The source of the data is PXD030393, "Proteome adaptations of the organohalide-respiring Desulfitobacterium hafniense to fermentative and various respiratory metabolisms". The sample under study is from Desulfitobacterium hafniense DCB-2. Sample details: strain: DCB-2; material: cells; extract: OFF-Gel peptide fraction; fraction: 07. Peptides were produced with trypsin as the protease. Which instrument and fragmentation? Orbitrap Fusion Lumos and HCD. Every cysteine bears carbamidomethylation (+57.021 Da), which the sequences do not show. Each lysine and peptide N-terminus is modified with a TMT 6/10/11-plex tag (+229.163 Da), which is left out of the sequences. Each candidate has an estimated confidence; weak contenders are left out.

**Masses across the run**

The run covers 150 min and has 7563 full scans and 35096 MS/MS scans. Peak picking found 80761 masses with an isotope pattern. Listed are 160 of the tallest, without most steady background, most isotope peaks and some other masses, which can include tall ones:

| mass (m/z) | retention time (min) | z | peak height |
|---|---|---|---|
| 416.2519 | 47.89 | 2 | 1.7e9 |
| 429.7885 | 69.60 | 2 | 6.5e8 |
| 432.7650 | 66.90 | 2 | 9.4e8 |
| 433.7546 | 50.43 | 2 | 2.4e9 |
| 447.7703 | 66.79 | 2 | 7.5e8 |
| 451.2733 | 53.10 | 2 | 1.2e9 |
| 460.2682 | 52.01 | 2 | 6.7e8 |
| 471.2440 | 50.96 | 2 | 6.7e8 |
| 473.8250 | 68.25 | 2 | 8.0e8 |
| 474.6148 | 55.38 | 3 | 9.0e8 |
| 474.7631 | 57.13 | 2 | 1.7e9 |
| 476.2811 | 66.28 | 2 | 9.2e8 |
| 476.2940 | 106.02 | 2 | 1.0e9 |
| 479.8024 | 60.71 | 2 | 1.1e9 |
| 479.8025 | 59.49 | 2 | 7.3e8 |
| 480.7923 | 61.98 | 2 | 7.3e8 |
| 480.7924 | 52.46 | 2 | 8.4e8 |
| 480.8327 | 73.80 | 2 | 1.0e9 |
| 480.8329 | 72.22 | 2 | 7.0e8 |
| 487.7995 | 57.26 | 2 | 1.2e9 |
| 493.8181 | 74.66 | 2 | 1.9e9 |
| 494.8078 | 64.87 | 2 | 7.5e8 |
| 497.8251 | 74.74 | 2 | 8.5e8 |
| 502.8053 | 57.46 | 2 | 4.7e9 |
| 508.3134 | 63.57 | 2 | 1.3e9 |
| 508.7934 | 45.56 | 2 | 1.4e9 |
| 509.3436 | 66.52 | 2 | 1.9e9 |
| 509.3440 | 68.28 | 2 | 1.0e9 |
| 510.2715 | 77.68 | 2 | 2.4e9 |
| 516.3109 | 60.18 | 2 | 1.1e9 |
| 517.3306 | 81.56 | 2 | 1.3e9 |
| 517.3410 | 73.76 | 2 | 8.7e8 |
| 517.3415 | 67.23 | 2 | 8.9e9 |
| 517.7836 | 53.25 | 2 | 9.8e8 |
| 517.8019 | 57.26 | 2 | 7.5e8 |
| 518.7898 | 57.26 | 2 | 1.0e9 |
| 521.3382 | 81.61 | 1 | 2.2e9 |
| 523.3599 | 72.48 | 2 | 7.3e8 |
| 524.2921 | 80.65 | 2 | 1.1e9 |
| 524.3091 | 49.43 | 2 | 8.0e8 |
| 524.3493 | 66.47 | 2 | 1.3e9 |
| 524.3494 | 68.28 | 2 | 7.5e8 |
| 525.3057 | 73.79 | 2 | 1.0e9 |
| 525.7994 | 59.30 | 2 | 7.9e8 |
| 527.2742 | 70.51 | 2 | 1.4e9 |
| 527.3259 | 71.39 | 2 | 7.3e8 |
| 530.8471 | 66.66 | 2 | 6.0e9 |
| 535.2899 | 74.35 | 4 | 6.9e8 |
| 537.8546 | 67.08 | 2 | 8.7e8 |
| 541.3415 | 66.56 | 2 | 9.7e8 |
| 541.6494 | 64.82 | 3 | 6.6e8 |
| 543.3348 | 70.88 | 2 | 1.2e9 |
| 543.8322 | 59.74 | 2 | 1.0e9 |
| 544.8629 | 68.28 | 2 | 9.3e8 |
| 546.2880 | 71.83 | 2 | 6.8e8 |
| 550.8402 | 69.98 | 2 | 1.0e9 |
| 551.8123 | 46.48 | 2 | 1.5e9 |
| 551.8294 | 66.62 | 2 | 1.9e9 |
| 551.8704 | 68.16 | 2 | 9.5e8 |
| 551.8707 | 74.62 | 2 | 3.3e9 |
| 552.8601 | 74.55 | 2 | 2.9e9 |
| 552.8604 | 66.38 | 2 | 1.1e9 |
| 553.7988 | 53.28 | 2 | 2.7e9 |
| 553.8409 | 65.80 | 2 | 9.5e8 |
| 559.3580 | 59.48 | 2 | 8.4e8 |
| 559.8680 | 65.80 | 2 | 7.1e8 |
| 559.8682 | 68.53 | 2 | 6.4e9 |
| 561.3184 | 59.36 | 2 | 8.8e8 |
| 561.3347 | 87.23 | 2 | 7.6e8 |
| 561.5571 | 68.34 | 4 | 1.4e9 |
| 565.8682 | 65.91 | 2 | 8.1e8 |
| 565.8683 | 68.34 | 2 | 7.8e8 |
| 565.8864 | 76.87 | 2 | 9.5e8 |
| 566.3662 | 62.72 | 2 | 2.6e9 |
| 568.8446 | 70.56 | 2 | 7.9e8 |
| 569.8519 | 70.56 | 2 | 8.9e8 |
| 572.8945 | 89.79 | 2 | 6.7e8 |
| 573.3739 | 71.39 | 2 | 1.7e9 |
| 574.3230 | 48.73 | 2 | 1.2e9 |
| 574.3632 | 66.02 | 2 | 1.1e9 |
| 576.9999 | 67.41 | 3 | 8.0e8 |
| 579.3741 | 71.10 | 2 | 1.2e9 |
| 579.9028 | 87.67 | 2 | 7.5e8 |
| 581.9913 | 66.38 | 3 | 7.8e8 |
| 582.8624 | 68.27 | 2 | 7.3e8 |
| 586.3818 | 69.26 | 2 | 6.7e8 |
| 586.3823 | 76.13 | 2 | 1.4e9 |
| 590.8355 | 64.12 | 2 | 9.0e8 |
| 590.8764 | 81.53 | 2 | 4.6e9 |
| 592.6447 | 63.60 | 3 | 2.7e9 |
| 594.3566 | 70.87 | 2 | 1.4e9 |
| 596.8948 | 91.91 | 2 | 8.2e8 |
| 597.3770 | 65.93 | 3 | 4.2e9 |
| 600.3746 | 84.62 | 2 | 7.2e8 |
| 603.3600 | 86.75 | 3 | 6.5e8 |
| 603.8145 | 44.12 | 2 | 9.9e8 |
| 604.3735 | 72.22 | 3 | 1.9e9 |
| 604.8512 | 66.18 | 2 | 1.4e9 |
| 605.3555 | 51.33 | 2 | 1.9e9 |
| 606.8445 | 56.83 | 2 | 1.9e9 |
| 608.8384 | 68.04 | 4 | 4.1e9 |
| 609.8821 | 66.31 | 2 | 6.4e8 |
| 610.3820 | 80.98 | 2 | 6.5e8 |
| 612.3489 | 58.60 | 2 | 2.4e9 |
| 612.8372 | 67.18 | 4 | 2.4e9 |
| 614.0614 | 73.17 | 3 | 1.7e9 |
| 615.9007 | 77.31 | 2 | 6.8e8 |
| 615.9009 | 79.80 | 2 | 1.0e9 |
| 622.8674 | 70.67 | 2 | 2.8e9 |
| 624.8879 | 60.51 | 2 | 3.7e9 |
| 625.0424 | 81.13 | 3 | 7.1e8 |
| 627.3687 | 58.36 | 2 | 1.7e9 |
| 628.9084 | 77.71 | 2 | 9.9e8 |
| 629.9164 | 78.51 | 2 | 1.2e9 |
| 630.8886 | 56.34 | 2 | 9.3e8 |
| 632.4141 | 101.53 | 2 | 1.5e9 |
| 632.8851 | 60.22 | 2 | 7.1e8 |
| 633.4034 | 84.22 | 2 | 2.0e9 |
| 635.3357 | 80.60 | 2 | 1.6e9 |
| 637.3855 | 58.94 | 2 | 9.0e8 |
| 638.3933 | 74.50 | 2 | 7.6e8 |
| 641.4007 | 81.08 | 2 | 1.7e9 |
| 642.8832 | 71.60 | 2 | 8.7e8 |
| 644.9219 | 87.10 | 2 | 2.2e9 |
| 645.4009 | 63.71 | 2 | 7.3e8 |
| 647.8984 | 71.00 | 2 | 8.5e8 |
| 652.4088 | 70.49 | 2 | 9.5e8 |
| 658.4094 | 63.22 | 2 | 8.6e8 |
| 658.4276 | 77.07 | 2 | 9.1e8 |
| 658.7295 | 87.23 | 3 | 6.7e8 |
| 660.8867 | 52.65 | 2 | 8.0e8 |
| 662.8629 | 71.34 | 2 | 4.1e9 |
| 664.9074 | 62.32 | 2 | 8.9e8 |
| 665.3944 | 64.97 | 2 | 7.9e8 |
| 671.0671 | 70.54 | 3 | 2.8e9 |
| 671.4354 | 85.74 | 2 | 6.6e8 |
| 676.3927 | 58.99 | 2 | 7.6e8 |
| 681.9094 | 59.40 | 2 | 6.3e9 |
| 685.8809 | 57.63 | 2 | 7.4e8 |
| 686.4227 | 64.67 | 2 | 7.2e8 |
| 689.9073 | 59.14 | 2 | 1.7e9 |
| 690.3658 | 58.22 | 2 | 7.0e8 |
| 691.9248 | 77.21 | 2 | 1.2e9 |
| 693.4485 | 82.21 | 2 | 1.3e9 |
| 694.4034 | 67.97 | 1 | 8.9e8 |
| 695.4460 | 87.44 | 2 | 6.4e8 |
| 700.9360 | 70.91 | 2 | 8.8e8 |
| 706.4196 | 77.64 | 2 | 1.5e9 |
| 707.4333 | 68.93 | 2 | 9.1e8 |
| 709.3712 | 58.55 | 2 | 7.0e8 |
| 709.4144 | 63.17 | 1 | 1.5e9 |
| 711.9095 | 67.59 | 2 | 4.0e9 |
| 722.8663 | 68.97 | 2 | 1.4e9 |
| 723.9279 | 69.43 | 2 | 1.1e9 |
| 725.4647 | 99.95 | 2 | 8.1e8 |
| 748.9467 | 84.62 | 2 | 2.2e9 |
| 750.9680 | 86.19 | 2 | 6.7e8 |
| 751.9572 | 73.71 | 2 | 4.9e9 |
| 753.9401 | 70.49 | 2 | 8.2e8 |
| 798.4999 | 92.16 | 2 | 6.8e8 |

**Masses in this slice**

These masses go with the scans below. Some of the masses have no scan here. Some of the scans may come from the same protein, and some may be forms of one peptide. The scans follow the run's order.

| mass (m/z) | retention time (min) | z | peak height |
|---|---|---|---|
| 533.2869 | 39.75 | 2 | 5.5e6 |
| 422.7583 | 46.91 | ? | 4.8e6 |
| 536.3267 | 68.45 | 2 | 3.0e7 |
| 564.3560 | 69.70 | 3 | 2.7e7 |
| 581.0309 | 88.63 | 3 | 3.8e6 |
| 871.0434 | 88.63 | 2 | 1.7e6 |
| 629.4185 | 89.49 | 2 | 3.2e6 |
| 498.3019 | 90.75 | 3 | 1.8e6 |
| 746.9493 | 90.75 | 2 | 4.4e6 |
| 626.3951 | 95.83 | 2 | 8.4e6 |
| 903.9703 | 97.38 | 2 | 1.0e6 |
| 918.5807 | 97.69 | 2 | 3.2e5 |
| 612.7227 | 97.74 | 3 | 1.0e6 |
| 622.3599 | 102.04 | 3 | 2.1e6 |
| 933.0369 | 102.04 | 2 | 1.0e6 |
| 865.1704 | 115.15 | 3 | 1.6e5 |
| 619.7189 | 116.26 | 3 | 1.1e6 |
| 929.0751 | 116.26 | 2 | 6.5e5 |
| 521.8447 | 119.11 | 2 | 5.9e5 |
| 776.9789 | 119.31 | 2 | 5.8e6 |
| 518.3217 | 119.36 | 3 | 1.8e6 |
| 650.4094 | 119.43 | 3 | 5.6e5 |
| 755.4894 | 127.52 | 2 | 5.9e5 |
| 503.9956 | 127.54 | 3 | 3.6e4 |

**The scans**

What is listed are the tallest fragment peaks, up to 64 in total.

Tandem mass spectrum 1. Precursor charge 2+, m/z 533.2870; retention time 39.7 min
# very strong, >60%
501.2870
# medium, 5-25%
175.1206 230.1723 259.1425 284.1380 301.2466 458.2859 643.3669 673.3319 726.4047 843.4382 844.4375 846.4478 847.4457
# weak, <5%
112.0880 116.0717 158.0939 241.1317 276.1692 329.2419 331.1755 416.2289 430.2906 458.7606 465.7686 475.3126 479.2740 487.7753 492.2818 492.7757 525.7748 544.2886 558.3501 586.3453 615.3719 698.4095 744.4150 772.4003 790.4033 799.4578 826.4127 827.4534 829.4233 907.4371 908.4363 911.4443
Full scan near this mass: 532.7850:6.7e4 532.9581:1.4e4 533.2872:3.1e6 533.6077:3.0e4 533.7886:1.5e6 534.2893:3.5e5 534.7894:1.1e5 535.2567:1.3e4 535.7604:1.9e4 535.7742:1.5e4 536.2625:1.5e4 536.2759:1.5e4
Interpretation: VEQGM[Oxidation]TR
Confidence: 0.99
Next best: -
Protein: Exodeoxyribonuclease 7 large subunit (xseA, Q24V00)
Marked peaks:
175.1206,y(1)
276.1692,y(2)
329.2419,b(1)
458.2859,b(2)
586.3453,b(3)
643.3669,b(4)
790.4033,b(5)
158.0939,y(1)-NH3
259.1425,y(2)-NH3
416.2289,y(4)-CH4SO
544.2886,y(5)-CH4SO
673.3319,y(6)-CH4SO
726.4047,b(5)-CH4SO
772.4003,b(5)-H2O
827.4534,b(6)-CH4SO
301.2466,a(1)
430.2906,a(2)
558.3501,a(3)
615.3719,a(4)
501.2870,parent-CH4SO(2+)
112.0880,imm R-NH3
230.1723,intact tag

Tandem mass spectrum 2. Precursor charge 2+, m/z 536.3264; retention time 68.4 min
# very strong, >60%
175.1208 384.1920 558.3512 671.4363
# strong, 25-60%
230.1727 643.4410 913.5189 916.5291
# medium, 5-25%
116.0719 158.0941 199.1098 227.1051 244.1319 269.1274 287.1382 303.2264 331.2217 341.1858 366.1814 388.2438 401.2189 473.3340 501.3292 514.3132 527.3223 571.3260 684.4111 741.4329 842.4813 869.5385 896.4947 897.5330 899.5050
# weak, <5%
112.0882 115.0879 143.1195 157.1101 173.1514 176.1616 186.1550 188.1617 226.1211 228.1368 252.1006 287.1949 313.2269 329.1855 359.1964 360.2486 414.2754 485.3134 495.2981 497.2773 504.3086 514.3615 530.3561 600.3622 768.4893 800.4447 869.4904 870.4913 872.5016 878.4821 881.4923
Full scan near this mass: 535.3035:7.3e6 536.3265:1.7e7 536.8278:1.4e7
Interpretation: TGLGLPER
Confidence: 0.99
Next best: -
Protein: DUF3893 domain-containing protein (Dhaf_0647, B8FVS6)
Marked peaks:
175.1208,y(1)
401.2189,y(3)
571.3260,y(5)
684.4111,y(6)
741.4329,y(7)
331.2217,b(1)
388.2438,b(2)
501.3292,b(3)
558.3512,b(4)
671.4363,b(5)
768.4893,b(6)
897.5330,b(7)
157.1101,y(1)-H2O
158.0941,y(1)-NH3
287.1382,y(2)-NH3
384.1920,y(3)-NH3
497.2773,y(4)-NH3
303.2264,a(1)
360.2486,a(2)
473.3340,a(3)
530.3561,a(4)
643.4410,a(5)
869.5385,a(7)
527.3223,parent-H2O(2+)
199.1098,PE-CO internal
227.1051,PE internal
228.1368,GLG internal
112.0882,imm R-NH3
230.1727,intact tag

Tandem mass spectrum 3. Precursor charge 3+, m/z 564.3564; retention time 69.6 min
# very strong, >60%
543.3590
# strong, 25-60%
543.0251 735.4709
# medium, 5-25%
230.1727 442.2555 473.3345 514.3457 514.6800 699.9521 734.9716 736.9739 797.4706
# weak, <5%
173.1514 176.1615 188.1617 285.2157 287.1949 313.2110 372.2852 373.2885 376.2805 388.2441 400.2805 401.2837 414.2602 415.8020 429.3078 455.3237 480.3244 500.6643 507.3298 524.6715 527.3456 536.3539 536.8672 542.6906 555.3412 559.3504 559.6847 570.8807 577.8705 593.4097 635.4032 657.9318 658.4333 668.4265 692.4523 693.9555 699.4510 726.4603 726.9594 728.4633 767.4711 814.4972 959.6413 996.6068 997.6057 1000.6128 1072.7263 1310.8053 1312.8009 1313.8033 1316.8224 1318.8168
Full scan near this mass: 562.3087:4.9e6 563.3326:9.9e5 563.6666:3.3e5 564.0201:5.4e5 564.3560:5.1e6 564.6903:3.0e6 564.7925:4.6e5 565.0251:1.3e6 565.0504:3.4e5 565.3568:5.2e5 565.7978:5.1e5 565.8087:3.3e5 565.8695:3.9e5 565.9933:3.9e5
Interpretation: M[Oxidation]EILEKPK
Confidence: 0.70
Next best: M[Oxidation]LEIEKPK - 0.20
More than one peptide fits the precursor and some of the fragments.
Protein: ABC transporter related (Dhaf_3134, B8G096), if the peptide is right
Marked peaks, taking the likeliest candidate:
376.2805,y(1)
473.3345,y(2)
415.8020,y(3)(2+)
959.6413,y(4)
480.3244,y(4)(2+)
1072.7263,y(5)
536.8672,y(5)(2+)
593.4097,y(6)(2+)
657.9318,y(7)(2+)
455.3237,y(2)-H2O
442.2555,b(2)-CH4SO
555.3412,b(3)-CH4SO
668.4265,b(4)-CH4SO
797.4706,b(5)-CH4SO
543.0251,parent-CH4SO(3+)
230.1727,intact tag
543.3590,parent-CH4SO(3+) 13C
658.4333,y(7)(2+) 13C

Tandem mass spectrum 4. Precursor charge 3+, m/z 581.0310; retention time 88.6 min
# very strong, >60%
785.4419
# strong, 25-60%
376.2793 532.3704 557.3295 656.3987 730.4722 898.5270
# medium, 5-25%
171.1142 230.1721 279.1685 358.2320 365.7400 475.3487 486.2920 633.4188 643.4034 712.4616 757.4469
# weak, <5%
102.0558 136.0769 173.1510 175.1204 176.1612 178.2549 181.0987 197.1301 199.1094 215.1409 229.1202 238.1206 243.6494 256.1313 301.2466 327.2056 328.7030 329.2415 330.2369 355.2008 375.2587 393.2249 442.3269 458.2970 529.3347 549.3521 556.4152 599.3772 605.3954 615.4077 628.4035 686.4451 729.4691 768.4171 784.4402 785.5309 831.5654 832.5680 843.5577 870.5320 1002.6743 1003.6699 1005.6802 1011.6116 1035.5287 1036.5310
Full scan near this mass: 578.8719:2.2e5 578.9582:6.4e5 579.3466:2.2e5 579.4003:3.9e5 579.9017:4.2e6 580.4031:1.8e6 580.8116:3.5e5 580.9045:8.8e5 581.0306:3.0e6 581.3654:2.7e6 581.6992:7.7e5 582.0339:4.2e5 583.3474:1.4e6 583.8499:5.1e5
Interpretation: QQAVEILPTGVK
Confidence: 0.99
Next best: -
Protein: DUF3893 domain-containing protein (Dhaf_0647, B8FVS6)
Marked peaks:
376.2793,y(1)
475.3487,y(2)
532.3704,y(3)
633.4188,y(4)
730.4722,y(5)
365.7400,y(5)(2+)
843.5577,y(6)
628.4035,y(10)(2+)
358.2320,b(1)
486.2920,b(2)
557.3295,b(3)
656.3987,b(4)
785.4419,b(5)
898.5270,b(6)
1011.6116,b(7)
615.4077,y(4)-H2O
712.4616,y(5)-H2O
768.4171,b(5)-NH3
330.2369,a(1)
458.2970,a(2)
529.3347,a(3)
757.4469,a(5)
870.5320,a(6)
171.1142,AV internal
181.0987,PT-H2O internal
199.1094,PT internal
229.1202,VE internal
238.1206,PTG-H2O internal
256.1313,PTG internal
355.2008,PTGV internal
102.0558,imm E
230.1721,intact tag

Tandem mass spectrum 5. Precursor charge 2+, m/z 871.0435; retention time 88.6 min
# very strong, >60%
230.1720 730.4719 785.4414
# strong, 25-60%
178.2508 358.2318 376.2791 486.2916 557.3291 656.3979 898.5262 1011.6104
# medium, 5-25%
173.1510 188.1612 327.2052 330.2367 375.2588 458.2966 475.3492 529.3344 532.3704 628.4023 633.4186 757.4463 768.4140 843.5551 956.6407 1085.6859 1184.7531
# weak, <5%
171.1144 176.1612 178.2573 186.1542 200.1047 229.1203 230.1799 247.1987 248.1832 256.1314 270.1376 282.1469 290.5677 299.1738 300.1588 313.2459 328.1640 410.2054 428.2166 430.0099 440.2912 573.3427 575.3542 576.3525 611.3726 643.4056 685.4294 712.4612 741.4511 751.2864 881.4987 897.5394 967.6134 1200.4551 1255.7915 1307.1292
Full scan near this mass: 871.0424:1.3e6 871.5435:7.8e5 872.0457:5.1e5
The same neutral mass as scan 4, at another charge and at about the same time. Shared peaks include that scan's b(7), y(1), y(2), y(3), y(4), y(5), y(6) and y(10)(2+).
Interpretation: QQAVEILPTGVK
Confidence: 0.99
Next best: -
Protein: DUF3893 domain-containing protein (Dhaf_0647, B8FVS6)
Marked peaks:
376.2791,y(1)
475.3492,y(2)
532.3704,y(3)
633.4186,y(4)
730.4719,y(5)
843.5551,y(6)
956.6407,y(7)
1085.6859,y(8)
1184.7531,y(9)
1255.7915,y(10)
628.4023,y(10)(2+)
358.2318,b(1)
486.2916,b(2)
557.3291,b(3)
656.3979,b(4)
785.4414,b(5)
898.5262,b(6)
1011.6104,b(7)
712.4612,y(5)-H2O
768.4140,b(5)-NH3
881.4987,b(6)-NH3
330.2367,a(1)
458.2966,a(2)
529.3344,a(3)
757.4463,a(5)
171.1144,AV internal
200.1047,QA internal
229.1203,VE internal
256.1314,PTG internal
282.1469,AVE-H2O internal
299.1738,QAV internal
300.1588,AVE internal
428.2166,QAVE internal
230.1720,intact tag

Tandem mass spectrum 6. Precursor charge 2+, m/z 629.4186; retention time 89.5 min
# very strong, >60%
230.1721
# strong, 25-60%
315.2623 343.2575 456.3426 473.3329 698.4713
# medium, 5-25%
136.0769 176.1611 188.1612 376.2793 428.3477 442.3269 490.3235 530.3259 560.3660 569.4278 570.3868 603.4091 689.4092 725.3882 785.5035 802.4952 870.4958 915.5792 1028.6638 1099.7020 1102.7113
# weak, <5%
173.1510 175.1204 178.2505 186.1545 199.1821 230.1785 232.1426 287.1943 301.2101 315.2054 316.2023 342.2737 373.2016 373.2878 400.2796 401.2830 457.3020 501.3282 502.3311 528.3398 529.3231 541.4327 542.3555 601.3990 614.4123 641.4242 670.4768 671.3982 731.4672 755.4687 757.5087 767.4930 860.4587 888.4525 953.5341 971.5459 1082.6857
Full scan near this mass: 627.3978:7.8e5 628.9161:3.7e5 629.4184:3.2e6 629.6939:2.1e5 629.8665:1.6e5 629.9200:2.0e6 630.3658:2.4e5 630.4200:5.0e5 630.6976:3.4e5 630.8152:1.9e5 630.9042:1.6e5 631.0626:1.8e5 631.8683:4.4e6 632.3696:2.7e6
Interpretation: LLLESPK
Confidence: 0.95
Next best: -
Protein: Transcriptional regulator, MerR family (Dhaf_2824, B8FXC9)
Marked peaks:
376.2793,y(1)
473.3329,y(2)
560.3660,y(3)
689.4092,y(4)
802.4952,y(5)
915.5792,y(6)
343.2575,b(1)
456.3426,b(2)
569.4278,b(3)
698.4713,b(4)
785.5035,b(5)
542.3555,y(3)-H2O
671.3982,y(4)-H2O
767.4930,b(5)-H2O
315.2623,a(1)
428.3477,a(2)
541.4327,a(3)
670.4768,a(4)
757.5087,a(5)
230.1721,intact tag

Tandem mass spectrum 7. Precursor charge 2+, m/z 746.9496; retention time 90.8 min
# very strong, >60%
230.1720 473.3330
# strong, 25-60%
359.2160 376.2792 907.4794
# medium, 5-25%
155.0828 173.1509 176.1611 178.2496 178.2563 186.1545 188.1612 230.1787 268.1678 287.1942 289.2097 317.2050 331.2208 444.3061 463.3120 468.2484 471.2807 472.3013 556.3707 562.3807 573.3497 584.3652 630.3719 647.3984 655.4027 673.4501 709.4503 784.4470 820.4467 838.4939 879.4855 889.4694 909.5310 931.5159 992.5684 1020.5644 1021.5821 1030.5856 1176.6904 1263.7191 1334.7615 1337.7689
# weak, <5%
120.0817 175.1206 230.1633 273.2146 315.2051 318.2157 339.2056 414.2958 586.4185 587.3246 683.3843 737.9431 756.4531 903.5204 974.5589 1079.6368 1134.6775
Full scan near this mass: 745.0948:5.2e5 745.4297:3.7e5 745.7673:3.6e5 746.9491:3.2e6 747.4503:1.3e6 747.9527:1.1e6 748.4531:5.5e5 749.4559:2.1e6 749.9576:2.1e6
Interpretation: SPGLAEFVSK
Confidence: 0.99
Next best: -
Protein: Transcriptional regulator, MerR family (Dhaf_2824, B8FXC9)
Marked peaks:
376.2792,y(1)
463.3120,y(2)
562.3807,y(3)
709.4503,y(4)
838.4939,y(5)
909.5310,y(6)
1079.6368,y(8)
1176.6904,y(9)
317.2050,b(1)
471.2807,b(3)
584.3652,b(4)
655.4027,b(5)
784.4470,b(6)
931.5159,b(7)
1030.5856,b(8)
289.2097,a(1)
556.3707,a(4)
756.4531,a(6)
903.5204,a(7)
737.9431,parent-H2O(2+)
268.1678,PGL internal
339.2056,PGLA internal
468.2484,PGLAE internal
120.0817,imm F
230.1720,intact tag

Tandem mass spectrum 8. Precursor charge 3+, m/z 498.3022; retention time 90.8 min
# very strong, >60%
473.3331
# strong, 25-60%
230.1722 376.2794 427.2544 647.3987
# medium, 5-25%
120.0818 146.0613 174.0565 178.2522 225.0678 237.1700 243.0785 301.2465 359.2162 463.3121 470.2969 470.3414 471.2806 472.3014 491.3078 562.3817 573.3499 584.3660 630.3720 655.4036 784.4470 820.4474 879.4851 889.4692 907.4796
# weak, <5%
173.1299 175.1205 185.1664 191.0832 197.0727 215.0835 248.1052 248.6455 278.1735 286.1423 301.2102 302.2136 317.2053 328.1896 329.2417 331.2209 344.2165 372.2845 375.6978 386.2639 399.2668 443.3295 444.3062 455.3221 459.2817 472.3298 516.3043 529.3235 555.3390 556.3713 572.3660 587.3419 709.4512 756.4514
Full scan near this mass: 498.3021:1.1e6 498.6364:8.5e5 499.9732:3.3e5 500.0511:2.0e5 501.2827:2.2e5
The same neutral mass as scan 7, in a different charge state and at about the same time. Recurring here: scan 7's b(3), b(4), b(5), b(6), y(1), y(2), y(3) and y(4).
Interpretation: SPGLAEFVSK
Confidence: 0.99
Next best: -
Protein: Transcriptional regulator, MerR family (Dhaf_2824, B8FXC9)
Marked peaks:
376.2794,y(1)
463.3121,y(2)
562.3817,y(3)
709.4512,y(4)
317.2053,b(1)
471.2806,b(3)
584.3660,b(4)
655.4036,b(5)
784.4470,b(6)
386.2639,a(2)
556.3713,a(4)
756.4514,a(6)
120.0818,imm F
230.1722,intact tag

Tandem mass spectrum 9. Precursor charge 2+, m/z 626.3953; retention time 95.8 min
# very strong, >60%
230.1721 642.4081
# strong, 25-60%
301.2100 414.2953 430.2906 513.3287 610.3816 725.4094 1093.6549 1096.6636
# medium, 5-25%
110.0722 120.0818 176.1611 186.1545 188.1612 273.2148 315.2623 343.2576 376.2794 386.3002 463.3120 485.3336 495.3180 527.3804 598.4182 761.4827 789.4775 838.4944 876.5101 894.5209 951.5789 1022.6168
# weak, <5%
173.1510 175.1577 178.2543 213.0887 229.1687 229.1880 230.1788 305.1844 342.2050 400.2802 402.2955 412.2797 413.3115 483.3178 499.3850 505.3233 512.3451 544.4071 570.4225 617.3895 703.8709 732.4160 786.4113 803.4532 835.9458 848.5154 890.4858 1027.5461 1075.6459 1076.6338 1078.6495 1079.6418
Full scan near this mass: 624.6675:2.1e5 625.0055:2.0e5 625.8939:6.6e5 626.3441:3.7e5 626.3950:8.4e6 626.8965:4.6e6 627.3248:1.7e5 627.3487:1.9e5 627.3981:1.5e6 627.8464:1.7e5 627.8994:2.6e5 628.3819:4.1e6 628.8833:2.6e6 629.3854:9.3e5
Interpretation: ALLDFSK
Confidence: 0.99
Next best: -
Protein: DUF3893 domain-containing protein (Dhaf_0647, B8FVS6)
Marked peaks:
376.2794,y(1)
463.3120,y(2)
610.3816,y(3)
725.4094,y(4)
838.4944,y(5)
951.5789,y(6)
301.2100,b(1)
414.2953,b(2)
527.3804,b(3)
642.4081,b(4)
789.4775,b(5)
876.5101,b(6)
273.2148,a(1)
386.3002,a(2)
499.3850,a(3)
761.4827,a(5)
848.5154,a(6)
617.3895,parent-H2O(2+)
342.2050,LLD internal
120.0818,imm F
230.1721,intact tag

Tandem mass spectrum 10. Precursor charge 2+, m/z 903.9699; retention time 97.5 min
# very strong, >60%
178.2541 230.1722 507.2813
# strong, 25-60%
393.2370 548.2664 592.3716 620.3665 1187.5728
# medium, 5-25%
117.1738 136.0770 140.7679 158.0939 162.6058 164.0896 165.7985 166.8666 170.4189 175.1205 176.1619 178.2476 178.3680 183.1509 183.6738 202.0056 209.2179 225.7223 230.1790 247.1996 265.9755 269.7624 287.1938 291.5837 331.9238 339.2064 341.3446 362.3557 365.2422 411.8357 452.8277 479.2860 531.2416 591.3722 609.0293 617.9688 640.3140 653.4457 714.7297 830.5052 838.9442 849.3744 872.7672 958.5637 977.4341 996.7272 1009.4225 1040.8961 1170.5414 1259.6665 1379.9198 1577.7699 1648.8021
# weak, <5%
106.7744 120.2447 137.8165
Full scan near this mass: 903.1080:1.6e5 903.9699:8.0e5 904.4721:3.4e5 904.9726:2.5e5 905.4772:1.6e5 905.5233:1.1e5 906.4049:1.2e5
Interpretation: YNLPIQWDNCVR
Confidence: 0.99
Next best: -
Protein: DUF3893 domain-containing protein (Dhaf_0647, B8FVS6)
Marked peaks:
175.1205,y(1)
548.2664,y(4)
849.3744,y(6)
977.4341,y(7)
1187.5728,y(9)
393.2370,b(1)
507.2813,b(2)
620.3665,b(3)
830.5052,b(5)
958.5637,b(6)
1259.6665,b(8)
158.0939,y(1)-NH3
531.2416,y(4)-NH3
1170.5414,y(9)-NH3
365.2422,a(1)
479.2860,a(2)
592.3716,a(3)
339.2064,PIQ internal
640.3140,PIQWD internal
136.0770,imm Y
230.1722,intact tag

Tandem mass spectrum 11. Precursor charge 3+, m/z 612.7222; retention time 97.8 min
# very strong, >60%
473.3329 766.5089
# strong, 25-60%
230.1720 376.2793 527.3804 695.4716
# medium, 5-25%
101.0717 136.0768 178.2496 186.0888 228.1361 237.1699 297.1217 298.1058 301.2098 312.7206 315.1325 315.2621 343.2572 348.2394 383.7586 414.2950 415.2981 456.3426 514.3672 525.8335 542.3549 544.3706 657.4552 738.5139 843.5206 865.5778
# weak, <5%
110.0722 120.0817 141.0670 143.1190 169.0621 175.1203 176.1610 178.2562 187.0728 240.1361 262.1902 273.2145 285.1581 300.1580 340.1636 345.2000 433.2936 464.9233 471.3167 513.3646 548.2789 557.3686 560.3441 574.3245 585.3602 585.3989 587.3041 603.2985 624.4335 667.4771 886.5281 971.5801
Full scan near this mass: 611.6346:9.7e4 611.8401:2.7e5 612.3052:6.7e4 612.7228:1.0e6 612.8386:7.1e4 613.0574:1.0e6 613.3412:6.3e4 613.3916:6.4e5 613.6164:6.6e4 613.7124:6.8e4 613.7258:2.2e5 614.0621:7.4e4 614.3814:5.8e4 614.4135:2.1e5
Interpretation: ILAPAAVQGELAPK
Confidence: 0.99
Next best: -
Protein: Exodeoxyribonuclease 7 large subunit (xseA, Q24V00)
Marked peaks:
376.2793,y(1)
473.3329,y(2)
237.1699,y(2)(2+)
544.3706,y(3)
657.4552,y(4)
843.5206,y(6)
971.5801,y(7)
343.2572,b(1)
456.3426,b(2)
527.3804,b(3)
624.4335,b(4)
695.4716,b(5)
766.5089,b(6)
865.5778,b(7)
315.2621,a(1)
667.4771,a(5)
738.5139,a(6)
169.0621,GE-H2O internal
186.0888,QG internal
187.0728,GE internal
228.1361,VQ internal
240.1361,APA internal
285.1581,VQG internal
297.1217,QGE-H2O internal
300.1580,GEL internal
315.1325,QGE internal
101.0717,imm Q
230.1720,intact tag

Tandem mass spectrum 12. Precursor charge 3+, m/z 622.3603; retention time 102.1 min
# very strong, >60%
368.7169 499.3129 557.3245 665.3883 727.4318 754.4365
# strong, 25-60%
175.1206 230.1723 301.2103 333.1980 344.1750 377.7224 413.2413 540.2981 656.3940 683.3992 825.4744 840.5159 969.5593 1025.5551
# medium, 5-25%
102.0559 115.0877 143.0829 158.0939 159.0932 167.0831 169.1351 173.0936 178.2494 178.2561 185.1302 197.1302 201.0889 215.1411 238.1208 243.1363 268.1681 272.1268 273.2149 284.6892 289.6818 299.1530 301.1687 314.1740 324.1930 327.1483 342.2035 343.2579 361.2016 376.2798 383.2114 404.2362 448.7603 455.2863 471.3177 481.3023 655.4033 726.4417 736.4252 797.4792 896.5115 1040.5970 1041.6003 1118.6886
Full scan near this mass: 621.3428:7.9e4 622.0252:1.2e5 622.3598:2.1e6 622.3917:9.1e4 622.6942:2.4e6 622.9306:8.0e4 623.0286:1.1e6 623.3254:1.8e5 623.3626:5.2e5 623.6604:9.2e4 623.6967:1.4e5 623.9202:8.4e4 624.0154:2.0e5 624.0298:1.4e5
Interpretation: APTPSAAAELAVPVWR
Confidence: 0.99
Next best: -
Protein: Exodeoxyribonuclease 7 large subunit (xseA, Q24V00)
Marked peaks:
175.1206,y(1)
361.2016,y(2)
557.3245,y(4)
656.3940,y(5)
727.4318,y(6)
840.5159,y(7)
969.5593,y(8)
1040.5970,y(9)
301.2103,b(1)
499.3129,b(3)
683.3992,b(5)
754.4365,b(6)
825.4744,b(7)
896.5115,b(8)
1025.5551,b(9)
158.0939,y(1)-NH3
344.1750,y(2)-NH3
540.2981,y(4)-NH3
481.3023,b(3)-H2O
665.3883,b(5)-H2O
736.4252,b(6)-H2O
273.2149,a(1)
471.3177,a(3)
655.4033,a(5)
726.4417,a(6)
797.4792,a(7)
115.0877,AA-CO internal
143.0829,AA internal
169.1351,VP-CO internal
173.0936,AE-CO internal
185.1302,LA internal
197.1302,VP internal
201.0889,AE internal
215.1411,EL-CO internal
243.1363,EL internal
268.1681,AVP internal
272.1268,AAE internal
314.1740,AEL internal
383.2114,PVW internal
413.2413,ELAV internal
102.0559,imm E
159.0932,imm W
230.1723,intact tag
1041.6003,y(9) 13C

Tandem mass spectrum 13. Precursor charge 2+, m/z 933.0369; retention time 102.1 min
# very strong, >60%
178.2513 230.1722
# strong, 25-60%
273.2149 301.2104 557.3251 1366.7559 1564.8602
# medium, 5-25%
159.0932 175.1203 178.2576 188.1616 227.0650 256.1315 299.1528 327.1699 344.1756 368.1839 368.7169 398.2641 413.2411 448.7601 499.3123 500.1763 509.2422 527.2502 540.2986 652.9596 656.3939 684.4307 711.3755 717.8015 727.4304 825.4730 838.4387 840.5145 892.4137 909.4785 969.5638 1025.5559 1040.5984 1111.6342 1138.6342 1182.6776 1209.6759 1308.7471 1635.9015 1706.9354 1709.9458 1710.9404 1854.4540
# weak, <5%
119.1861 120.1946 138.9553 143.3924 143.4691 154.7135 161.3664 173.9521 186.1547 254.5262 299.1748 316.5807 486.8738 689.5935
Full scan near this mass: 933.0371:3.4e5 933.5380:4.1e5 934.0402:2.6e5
Same neutral mass as scan 12, in a different charge state and at about the same time. Recurring here: that scan's b(9), y(1), y(4), y(5), y(6), y(7), y(8) and y(9).
Interpretation: APTPSAAAELAVPVWR
Confidence: 0.99
Next best: -
Protein: Exodeoxyribonuclease 7 large subunit (xseA, Q24V00)
Marked peaks:
175.1203,y(1)
557.3251,y(4)
656.3939,y(5)
727.4304,y(6)
840.5145,y(7)
969.5638,y(8)
1040.5984,y(9)
1111.6342,y(10)
1182.6776,y(11)
1366.7559,y(13)
1564.8602,y(15)
301.2104,b(1)
398.2641,b(2)
499.3123,b(3)
825.4730,b(7)
1025.5559,b(9)
1138.6342,b(10)
1209.6759,b(11)
1308.7471,b(12)
344.1756,y(2)-NH3
540.2986,y(4)-NH3
273.2149,a(1)
256.1315,PSA internal
327.1699,PSAA internal
413.2411,ELAV internal
527.2502,PSAAAE internal
159.0932,imm W
230.1722,intact tag

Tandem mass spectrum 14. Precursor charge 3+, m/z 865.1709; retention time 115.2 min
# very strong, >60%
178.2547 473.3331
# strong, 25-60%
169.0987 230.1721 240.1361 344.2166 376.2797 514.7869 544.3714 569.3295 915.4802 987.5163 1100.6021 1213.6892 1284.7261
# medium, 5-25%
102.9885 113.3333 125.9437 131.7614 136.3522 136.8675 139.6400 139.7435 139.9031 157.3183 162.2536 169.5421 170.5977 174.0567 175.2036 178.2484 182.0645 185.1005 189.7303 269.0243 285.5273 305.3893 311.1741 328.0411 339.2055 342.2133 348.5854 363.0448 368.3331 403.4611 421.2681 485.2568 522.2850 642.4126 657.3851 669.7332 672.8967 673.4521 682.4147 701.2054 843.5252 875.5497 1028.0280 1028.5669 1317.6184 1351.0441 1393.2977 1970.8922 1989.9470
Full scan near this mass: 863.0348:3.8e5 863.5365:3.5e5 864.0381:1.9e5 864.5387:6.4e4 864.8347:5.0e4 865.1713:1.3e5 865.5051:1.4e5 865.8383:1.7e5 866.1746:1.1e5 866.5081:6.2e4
Compared with scan 11, the neutral mass is about 757.35 Da heavier. Shared peaks include scan 11's y(1), y(2), y(3) and y(6). Moved by the same mass: scan 11's b(1) to 1100.6021 (b(7) here), b(2) to 1213.6892 (b(8) here), b(3) to 1284.7261 (b(9) here).
Interpretation: NPQISW[Dioxidation]ILAPAAVQGELAPK
Confidence: 0.90
Next best: -
Protein: Exodeoxyribonuclease 7 large subunit (xseA, Q24V00)
Marked peaks:
376.2797,y(1)
473.3331,y(2)
544.3714,y(3)
843.5252,y(6)
344.2166,b(1)
569.3295,b(3)
682.4147,b(4)
987.5163,b(6)
1100.6021,b(7)
1213.6892,b(8)
1284.7261,b(9)
240.1361,APA internal
311.1741,APAA internal
339.2055,PQI internal
230.1721,intact tag

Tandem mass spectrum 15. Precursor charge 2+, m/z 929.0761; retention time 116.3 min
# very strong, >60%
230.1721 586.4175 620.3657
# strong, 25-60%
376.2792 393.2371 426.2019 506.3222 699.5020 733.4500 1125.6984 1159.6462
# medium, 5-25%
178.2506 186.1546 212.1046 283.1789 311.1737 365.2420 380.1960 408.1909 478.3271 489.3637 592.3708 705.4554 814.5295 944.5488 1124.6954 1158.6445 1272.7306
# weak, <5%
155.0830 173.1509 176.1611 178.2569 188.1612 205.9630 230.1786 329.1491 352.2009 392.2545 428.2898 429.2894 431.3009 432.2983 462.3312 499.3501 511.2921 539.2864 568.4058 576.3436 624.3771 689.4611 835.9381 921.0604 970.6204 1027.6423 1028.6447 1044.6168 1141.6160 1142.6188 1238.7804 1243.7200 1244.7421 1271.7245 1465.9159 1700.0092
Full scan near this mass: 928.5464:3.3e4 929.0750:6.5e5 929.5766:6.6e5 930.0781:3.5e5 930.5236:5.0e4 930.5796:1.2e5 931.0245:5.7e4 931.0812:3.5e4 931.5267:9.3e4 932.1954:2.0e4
Interpretation: YLNLPGGVDIPLK
Confidence: 0.99
Next best: -
Protein: DUF3893 domain-containing protein (Dhaf_0647, B8FVS6)
Marked peaks:
376.2792,y(1)
489.3637,y(2)
586.4175,y(3)
699.5020,y(4)
814.5295,y(5)
970.6204,y(7)
1027.6423,y(8)
1124.6954,y(9)
393.2371,b(1)
506.3222,b(2)
620.3657,b(3)
733.4500,b(4)
944.5488,b(7)
1158.6445,b(9)
1271.7245,b(10)
568.4058,y(3)-H2O
1141.6160,b(9)-NH3
365.2420,a(1)
478.3271,a(2)
592.3708,a(3)
705.4554,a(4)
155.0830,PG internal
212.1046,PGG internal
311.1737,PGGV internal
329.1491,GGVD internal
426.2019,PGGVD internal
539.2864,PGGVDI internal
230.1721,intact tag
1125.6984,y(9) 13C
1159.6462,b(9) 13C

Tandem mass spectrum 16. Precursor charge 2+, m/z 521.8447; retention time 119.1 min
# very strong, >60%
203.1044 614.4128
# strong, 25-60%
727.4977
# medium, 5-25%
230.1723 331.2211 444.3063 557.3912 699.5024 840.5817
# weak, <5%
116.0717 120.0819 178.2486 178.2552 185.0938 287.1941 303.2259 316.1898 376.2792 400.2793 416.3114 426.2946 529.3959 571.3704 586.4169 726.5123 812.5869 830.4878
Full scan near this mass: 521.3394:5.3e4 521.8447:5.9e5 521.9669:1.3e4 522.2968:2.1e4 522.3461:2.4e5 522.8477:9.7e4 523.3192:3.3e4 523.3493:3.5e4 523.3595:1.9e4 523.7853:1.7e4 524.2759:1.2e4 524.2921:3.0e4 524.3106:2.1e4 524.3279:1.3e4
Interpretation: TLLGIIPS
Confidence: 0.99
Next best: -
Protein: ABC transporter related (Dhaf_3134, B8G096)
Marked peaks:
203.1044,y(2)
316.1898,y(3)
331.2211,b(1)
444.3063,b(2)
557.3912,b(3)
614.4128,b(4)
727.4977,b(5)
840.5817,b(6)
185.0938,y(2)-H2O
426.2946,b(2)-H2O
303.2259,a(1)
416.3114,a(2)
529.3959,a(3)
586.4169,a(4)
699.5024,a(5)
812.5869,a(6)
230.1723,intact tag

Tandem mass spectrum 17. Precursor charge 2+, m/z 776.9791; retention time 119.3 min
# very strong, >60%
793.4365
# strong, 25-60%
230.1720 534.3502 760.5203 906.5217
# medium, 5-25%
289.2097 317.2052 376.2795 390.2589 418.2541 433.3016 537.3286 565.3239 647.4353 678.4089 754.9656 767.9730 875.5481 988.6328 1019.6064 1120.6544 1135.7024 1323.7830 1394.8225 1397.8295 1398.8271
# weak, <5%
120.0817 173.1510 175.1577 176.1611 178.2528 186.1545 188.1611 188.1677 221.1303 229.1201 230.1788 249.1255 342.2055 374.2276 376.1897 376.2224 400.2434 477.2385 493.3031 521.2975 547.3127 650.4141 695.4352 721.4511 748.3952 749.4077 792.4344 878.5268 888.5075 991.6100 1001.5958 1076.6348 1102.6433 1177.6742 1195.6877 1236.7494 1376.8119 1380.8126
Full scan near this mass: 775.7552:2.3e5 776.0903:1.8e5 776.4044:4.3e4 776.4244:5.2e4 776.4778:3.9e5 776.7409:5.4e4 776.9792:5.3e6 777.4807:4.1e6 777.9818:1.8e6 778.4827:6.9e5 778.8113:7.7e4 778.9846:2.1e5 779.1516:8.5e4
Interpretation: STFLDIITGK
Confidence: 0.99
Next best: -
Protein: ABC transporter related (Dhaf_3134, B8G096)
Marked peaks:
376.2795,y(1)
433.3016,y(2)
534.3502,y(3)
647.4353,y(4)
760.5203,y(5)
875.5481,y(6)
988.6328,y(7)
1135.7024,y(8)
1236.7494,y(9)
317.2052,b(1)
418.2541,b(2)
565.3239,b(3)
678.4089,b(4)
793.4365,b(5)
906.5217,b(6)
1019.6064,b(7)
1120.6544,b(8)
1177.6742,b(9)
400.2434,b(2)-H2O
547.3127,b(3)-H2O
888.5075,b(6)-H2O
1001.5958,b(7)-H2O
1102.6433,b(8)-H2O
289.2097,a(1)
390.2589,a(2)
537.3286,a(3)
650.4141,a(4)
878.5268,a(6)
991.6100,a(7)
767.9730,parent-H2O(2+)
221.1303,TF-CO internal
229.1201,LD internal
249.1255,TF internal
342.2055,LDI internal
376.1897,FLD internal
477.2385,TFLD internal
120.0817,imm F
230.1720,intact tag

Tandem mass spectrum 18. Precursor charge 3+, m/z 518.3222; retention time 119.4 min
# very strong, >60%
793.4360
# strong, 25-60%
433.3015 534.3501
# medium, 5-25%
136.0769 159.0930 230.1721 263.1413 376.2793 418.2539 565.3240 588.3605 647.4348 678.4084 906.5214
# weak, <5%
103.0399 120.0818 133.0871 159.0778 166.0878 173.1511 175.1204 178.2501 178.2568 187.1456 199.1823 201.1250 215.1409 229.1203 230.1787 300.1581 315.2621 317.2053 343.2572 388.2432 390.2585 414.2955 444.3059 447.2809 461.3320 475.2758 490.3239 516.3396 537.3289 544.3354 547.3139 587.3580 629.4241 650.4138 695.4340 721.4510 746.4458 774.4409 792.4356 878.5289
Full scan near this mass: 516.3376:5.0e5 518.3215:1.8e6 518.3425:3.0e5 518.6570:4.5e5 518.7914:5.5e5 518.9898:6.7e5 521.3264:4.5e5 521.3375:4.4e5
Same neutral mass as scan 17, at another charge and at about the same time. Recurring here: that scan's b(3), b(4), b(5), b(6), y(1), y(2), y(3) and y(4).
Interpretation: STFLDIITGK
Confidence: 0.99
Next best: -
Protein: ABC transporter related (Dhaf_3134, B8G096)
Marked peaks:
376.2793,y(1)
433.3015,y(2)
534.3501,y(3)
647.4348,y(4)
317.2053,b(1)
418.2539,b(2)
565.3240,b(3)
678.4084,b(4)
793.4360,b(5)
906.5214,b(6)
516.3396,y(3)-H2O
629.4241,y(4)-H2O
547.3139,b(3)-H2O
390.2585,a(2)
537.3289,a(3)
650.4138,a(4)
878.5289,a(6)
159.0778,TG internal
187.1456,IT-CO internal
201.1250,LD-CO internal
215.1409,IT internal
229.1203,LD internal
120.0818,imm F
230.1721,intact tag

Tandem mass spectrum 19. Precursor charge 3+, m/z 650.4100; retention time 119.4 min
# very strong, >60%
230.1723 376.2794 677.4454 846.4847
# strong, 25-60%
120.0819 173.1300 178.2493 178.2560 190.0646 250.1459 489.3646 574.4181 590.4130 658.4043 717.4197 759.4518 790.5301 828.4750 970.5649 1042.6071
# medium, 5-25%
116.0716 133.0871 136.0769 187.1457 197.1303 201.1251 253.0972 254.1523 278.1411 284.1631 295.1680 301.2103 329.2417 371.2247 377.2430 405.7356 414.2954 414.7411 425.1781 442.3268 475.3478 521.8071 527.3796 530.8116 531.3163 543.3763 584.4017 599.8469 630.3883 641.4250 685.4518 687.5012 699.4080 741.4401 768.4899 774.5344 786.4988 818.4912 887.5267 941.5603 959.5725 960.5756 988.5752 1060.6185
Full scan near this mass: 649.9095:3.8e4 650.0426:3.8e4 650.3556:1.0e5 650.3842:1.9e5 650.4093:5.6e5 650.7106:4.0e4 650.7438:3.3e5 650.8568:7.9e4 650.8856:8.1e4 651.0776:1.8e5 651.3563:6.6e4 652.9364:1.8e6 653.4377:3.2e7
Interpretation: VLTDTSLTVLSTLK
Confidence: 0.99
Next best: -
Protein: DUF3893 domain-containing protein (Dhaf_0647, B8FVS6)
Marked peaks:
376.2794,y(1)
489.3646,y(2)
590.4130,y(3)
677.4454,y(4)
790.5301,y(5)
329.2417,b(1)
442.3268,b(2)
543.3763,b(3)
658.4043,b(4)
759.4518,b(5)
846.4847,b(6)
959.5725,b(7)
1060.6185,b(8)
741.4401,b(5)-H2O
828.4750,b(6)-H2O
941.5603,b(7)-H2O
1042.6071,b(8)-H2O
818.4912,a(6)
173.1300,SL-CO internal
201.1251,SL internal
230.1723,intact tag
960.5756,b(7) 13C

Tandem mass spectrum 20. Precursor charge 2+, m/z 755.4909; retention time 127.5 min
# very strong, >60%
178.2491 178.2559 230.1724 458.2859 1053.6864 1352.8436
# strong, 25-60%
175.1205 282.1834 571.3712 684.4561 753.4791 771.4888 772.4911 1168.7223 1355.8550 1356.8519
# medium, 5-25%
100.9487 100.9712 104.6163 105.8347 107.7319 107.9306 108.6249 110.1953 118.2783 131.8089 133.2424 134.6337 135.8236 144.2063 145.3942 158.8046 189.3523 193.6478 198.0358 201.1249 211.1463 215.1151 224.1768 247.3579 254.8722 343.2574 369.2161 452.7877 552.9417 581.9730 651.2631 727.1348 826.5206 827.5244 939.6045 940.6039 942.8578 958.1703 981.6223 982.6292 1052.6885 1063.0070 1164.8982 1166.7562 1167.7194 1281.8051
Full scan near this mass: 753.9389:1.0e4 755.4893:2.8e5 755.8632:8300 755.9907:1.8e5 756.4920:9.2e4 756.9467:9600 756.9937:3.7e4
Interpretation: LDLLSPLAILGR
Confidence: 0.99
Next best: -
Protein: Exodeoxyribonuclease 7 large subunit (xseA, Q24V00)
Marked peaks:
175.1205,y(1)
826.5206,y(8)
939.6045,y(9)
1052.6885,y(10)
1167.7194,y(11)
343.2574,b(1)
458.2859,b(2)
571.3712,b(3)
684.4561,b(4)
771.4888,b(5)
981.6223,b(7)
215.1151,y(2)-NH3
753.4791,b(5)-H2O
282.1834,PLA internal
369.2161,SPLA internal
230.1724,intact tag

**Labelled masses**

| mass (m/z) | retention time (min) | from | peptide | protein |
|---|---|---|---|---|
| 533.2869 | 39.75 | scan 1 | VEQGM[Oxidation]TR | xseA |
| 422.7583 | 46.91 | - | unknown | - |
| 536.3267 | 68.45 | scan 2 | TGLGLPER | DUF3893 domain-containing protein (B8FVS6) |
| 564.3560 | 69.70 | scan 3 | M[Oxidation]EILEKPK (uncertain) | ABC transporter related (B8G096), if the peptide is right |
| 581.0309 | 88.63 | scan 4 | QQAVEILPTGVK | DUF3893 domain-containing protein (B8FVS6) |
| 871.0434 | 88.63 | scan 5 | QQAVEILPTGVK | DUF3893 domain-containing protein (B8FVS6) |
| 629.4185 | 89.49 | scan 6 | LLLESPK | Transcriptional regulator, MerR family (B8FXC9) |
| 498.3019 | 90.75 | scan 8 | SPGLAEFVSK | Transcriptional regulator, MerR family (B8FXC9) |
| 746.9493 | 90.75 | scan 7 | SPGLAEFVSK | Transcriptional regulator, MerR family (B8FXC9) |
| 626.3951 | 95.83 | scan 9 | ALLDFSK | DUF3893 domain-containing protein (B8FVS6) |
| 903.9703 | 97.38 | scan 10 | YNLPIQWDNCVR | DUF3893 domain-containing protein (B8FVS6) |
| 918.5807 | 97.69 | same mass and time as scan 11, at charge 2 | ILAPAAVQGELAPK | xseA |
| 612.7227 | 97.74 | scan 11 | ILAPAAVQGELAPK | xseA |
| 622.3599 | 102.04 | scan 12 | APTPSAAAELAVPVWR | xseA |
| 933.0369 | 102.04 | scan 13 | APTPSAAAELAVPVWR | xseA |
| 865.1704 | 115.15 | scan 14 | NPQISW[Dioxidation]ILAPAAVQGELAPK | xseA |
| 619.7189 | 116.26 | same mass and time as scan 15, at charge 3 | YLNLPGGVDIPLK | DUF3893 domain-containing protein (B8FVS6) |
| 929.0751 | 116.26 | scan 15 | YLNLPGGVDIPLK | DUF3893 domain-containing protein (B8FVS6) |
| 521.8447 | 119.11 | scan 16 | TLLGIIPS | ABC transporter related (B8G096) |
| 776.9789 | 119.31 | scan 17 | STFLDIITGK | ABC transporter related (B8G096) |
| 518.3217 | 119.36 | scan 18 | STFLDIITGK | ABC transporter related (B8G096) |
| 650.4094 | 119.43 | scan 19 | VLTDTSLTVLSTLK | DUF3893 domain-containing protein (B8FVS6) |
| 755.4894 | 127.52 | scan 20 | LDLLSPLAILGR | xseA |
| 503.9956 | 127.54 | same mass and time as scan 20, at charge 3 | LDLLSPLAILGR | xseA |

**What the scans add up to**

- Scans 1, 11, 12, 13, 14 and 20: 5 peptides of Exodeoxyribonuclease 7 large subunit (xseA, Q24V00). These scans cover residues 165-184, 254-269, 327-333 and 349-360 of its 406 residues.
- Scans 2, 4, 5, 9, 10, 15 and 19: 6 peptides of DUF3893 domain-containing protein (Dhaf_0647, B8FVS6). These scans cover residues 125-136, 154-166, 249-262, 329-336, 609-615 and 755-766 of its 854 residues.
- Scans 6, 7 and 8: 2 peptides of Transcriptional regulator, MerR family (Dhaf_2824, B8FXC9). These scans cover residues 66-72 and 235-244 of its 251 residues.
- Scans 16, 17 and 18: 2 peptides of ABC transporter related (Dhaf_3134, B8G096). These scans cover residues 43-52 and 369-376 of its 518 residues. Scan 3 may belong here too.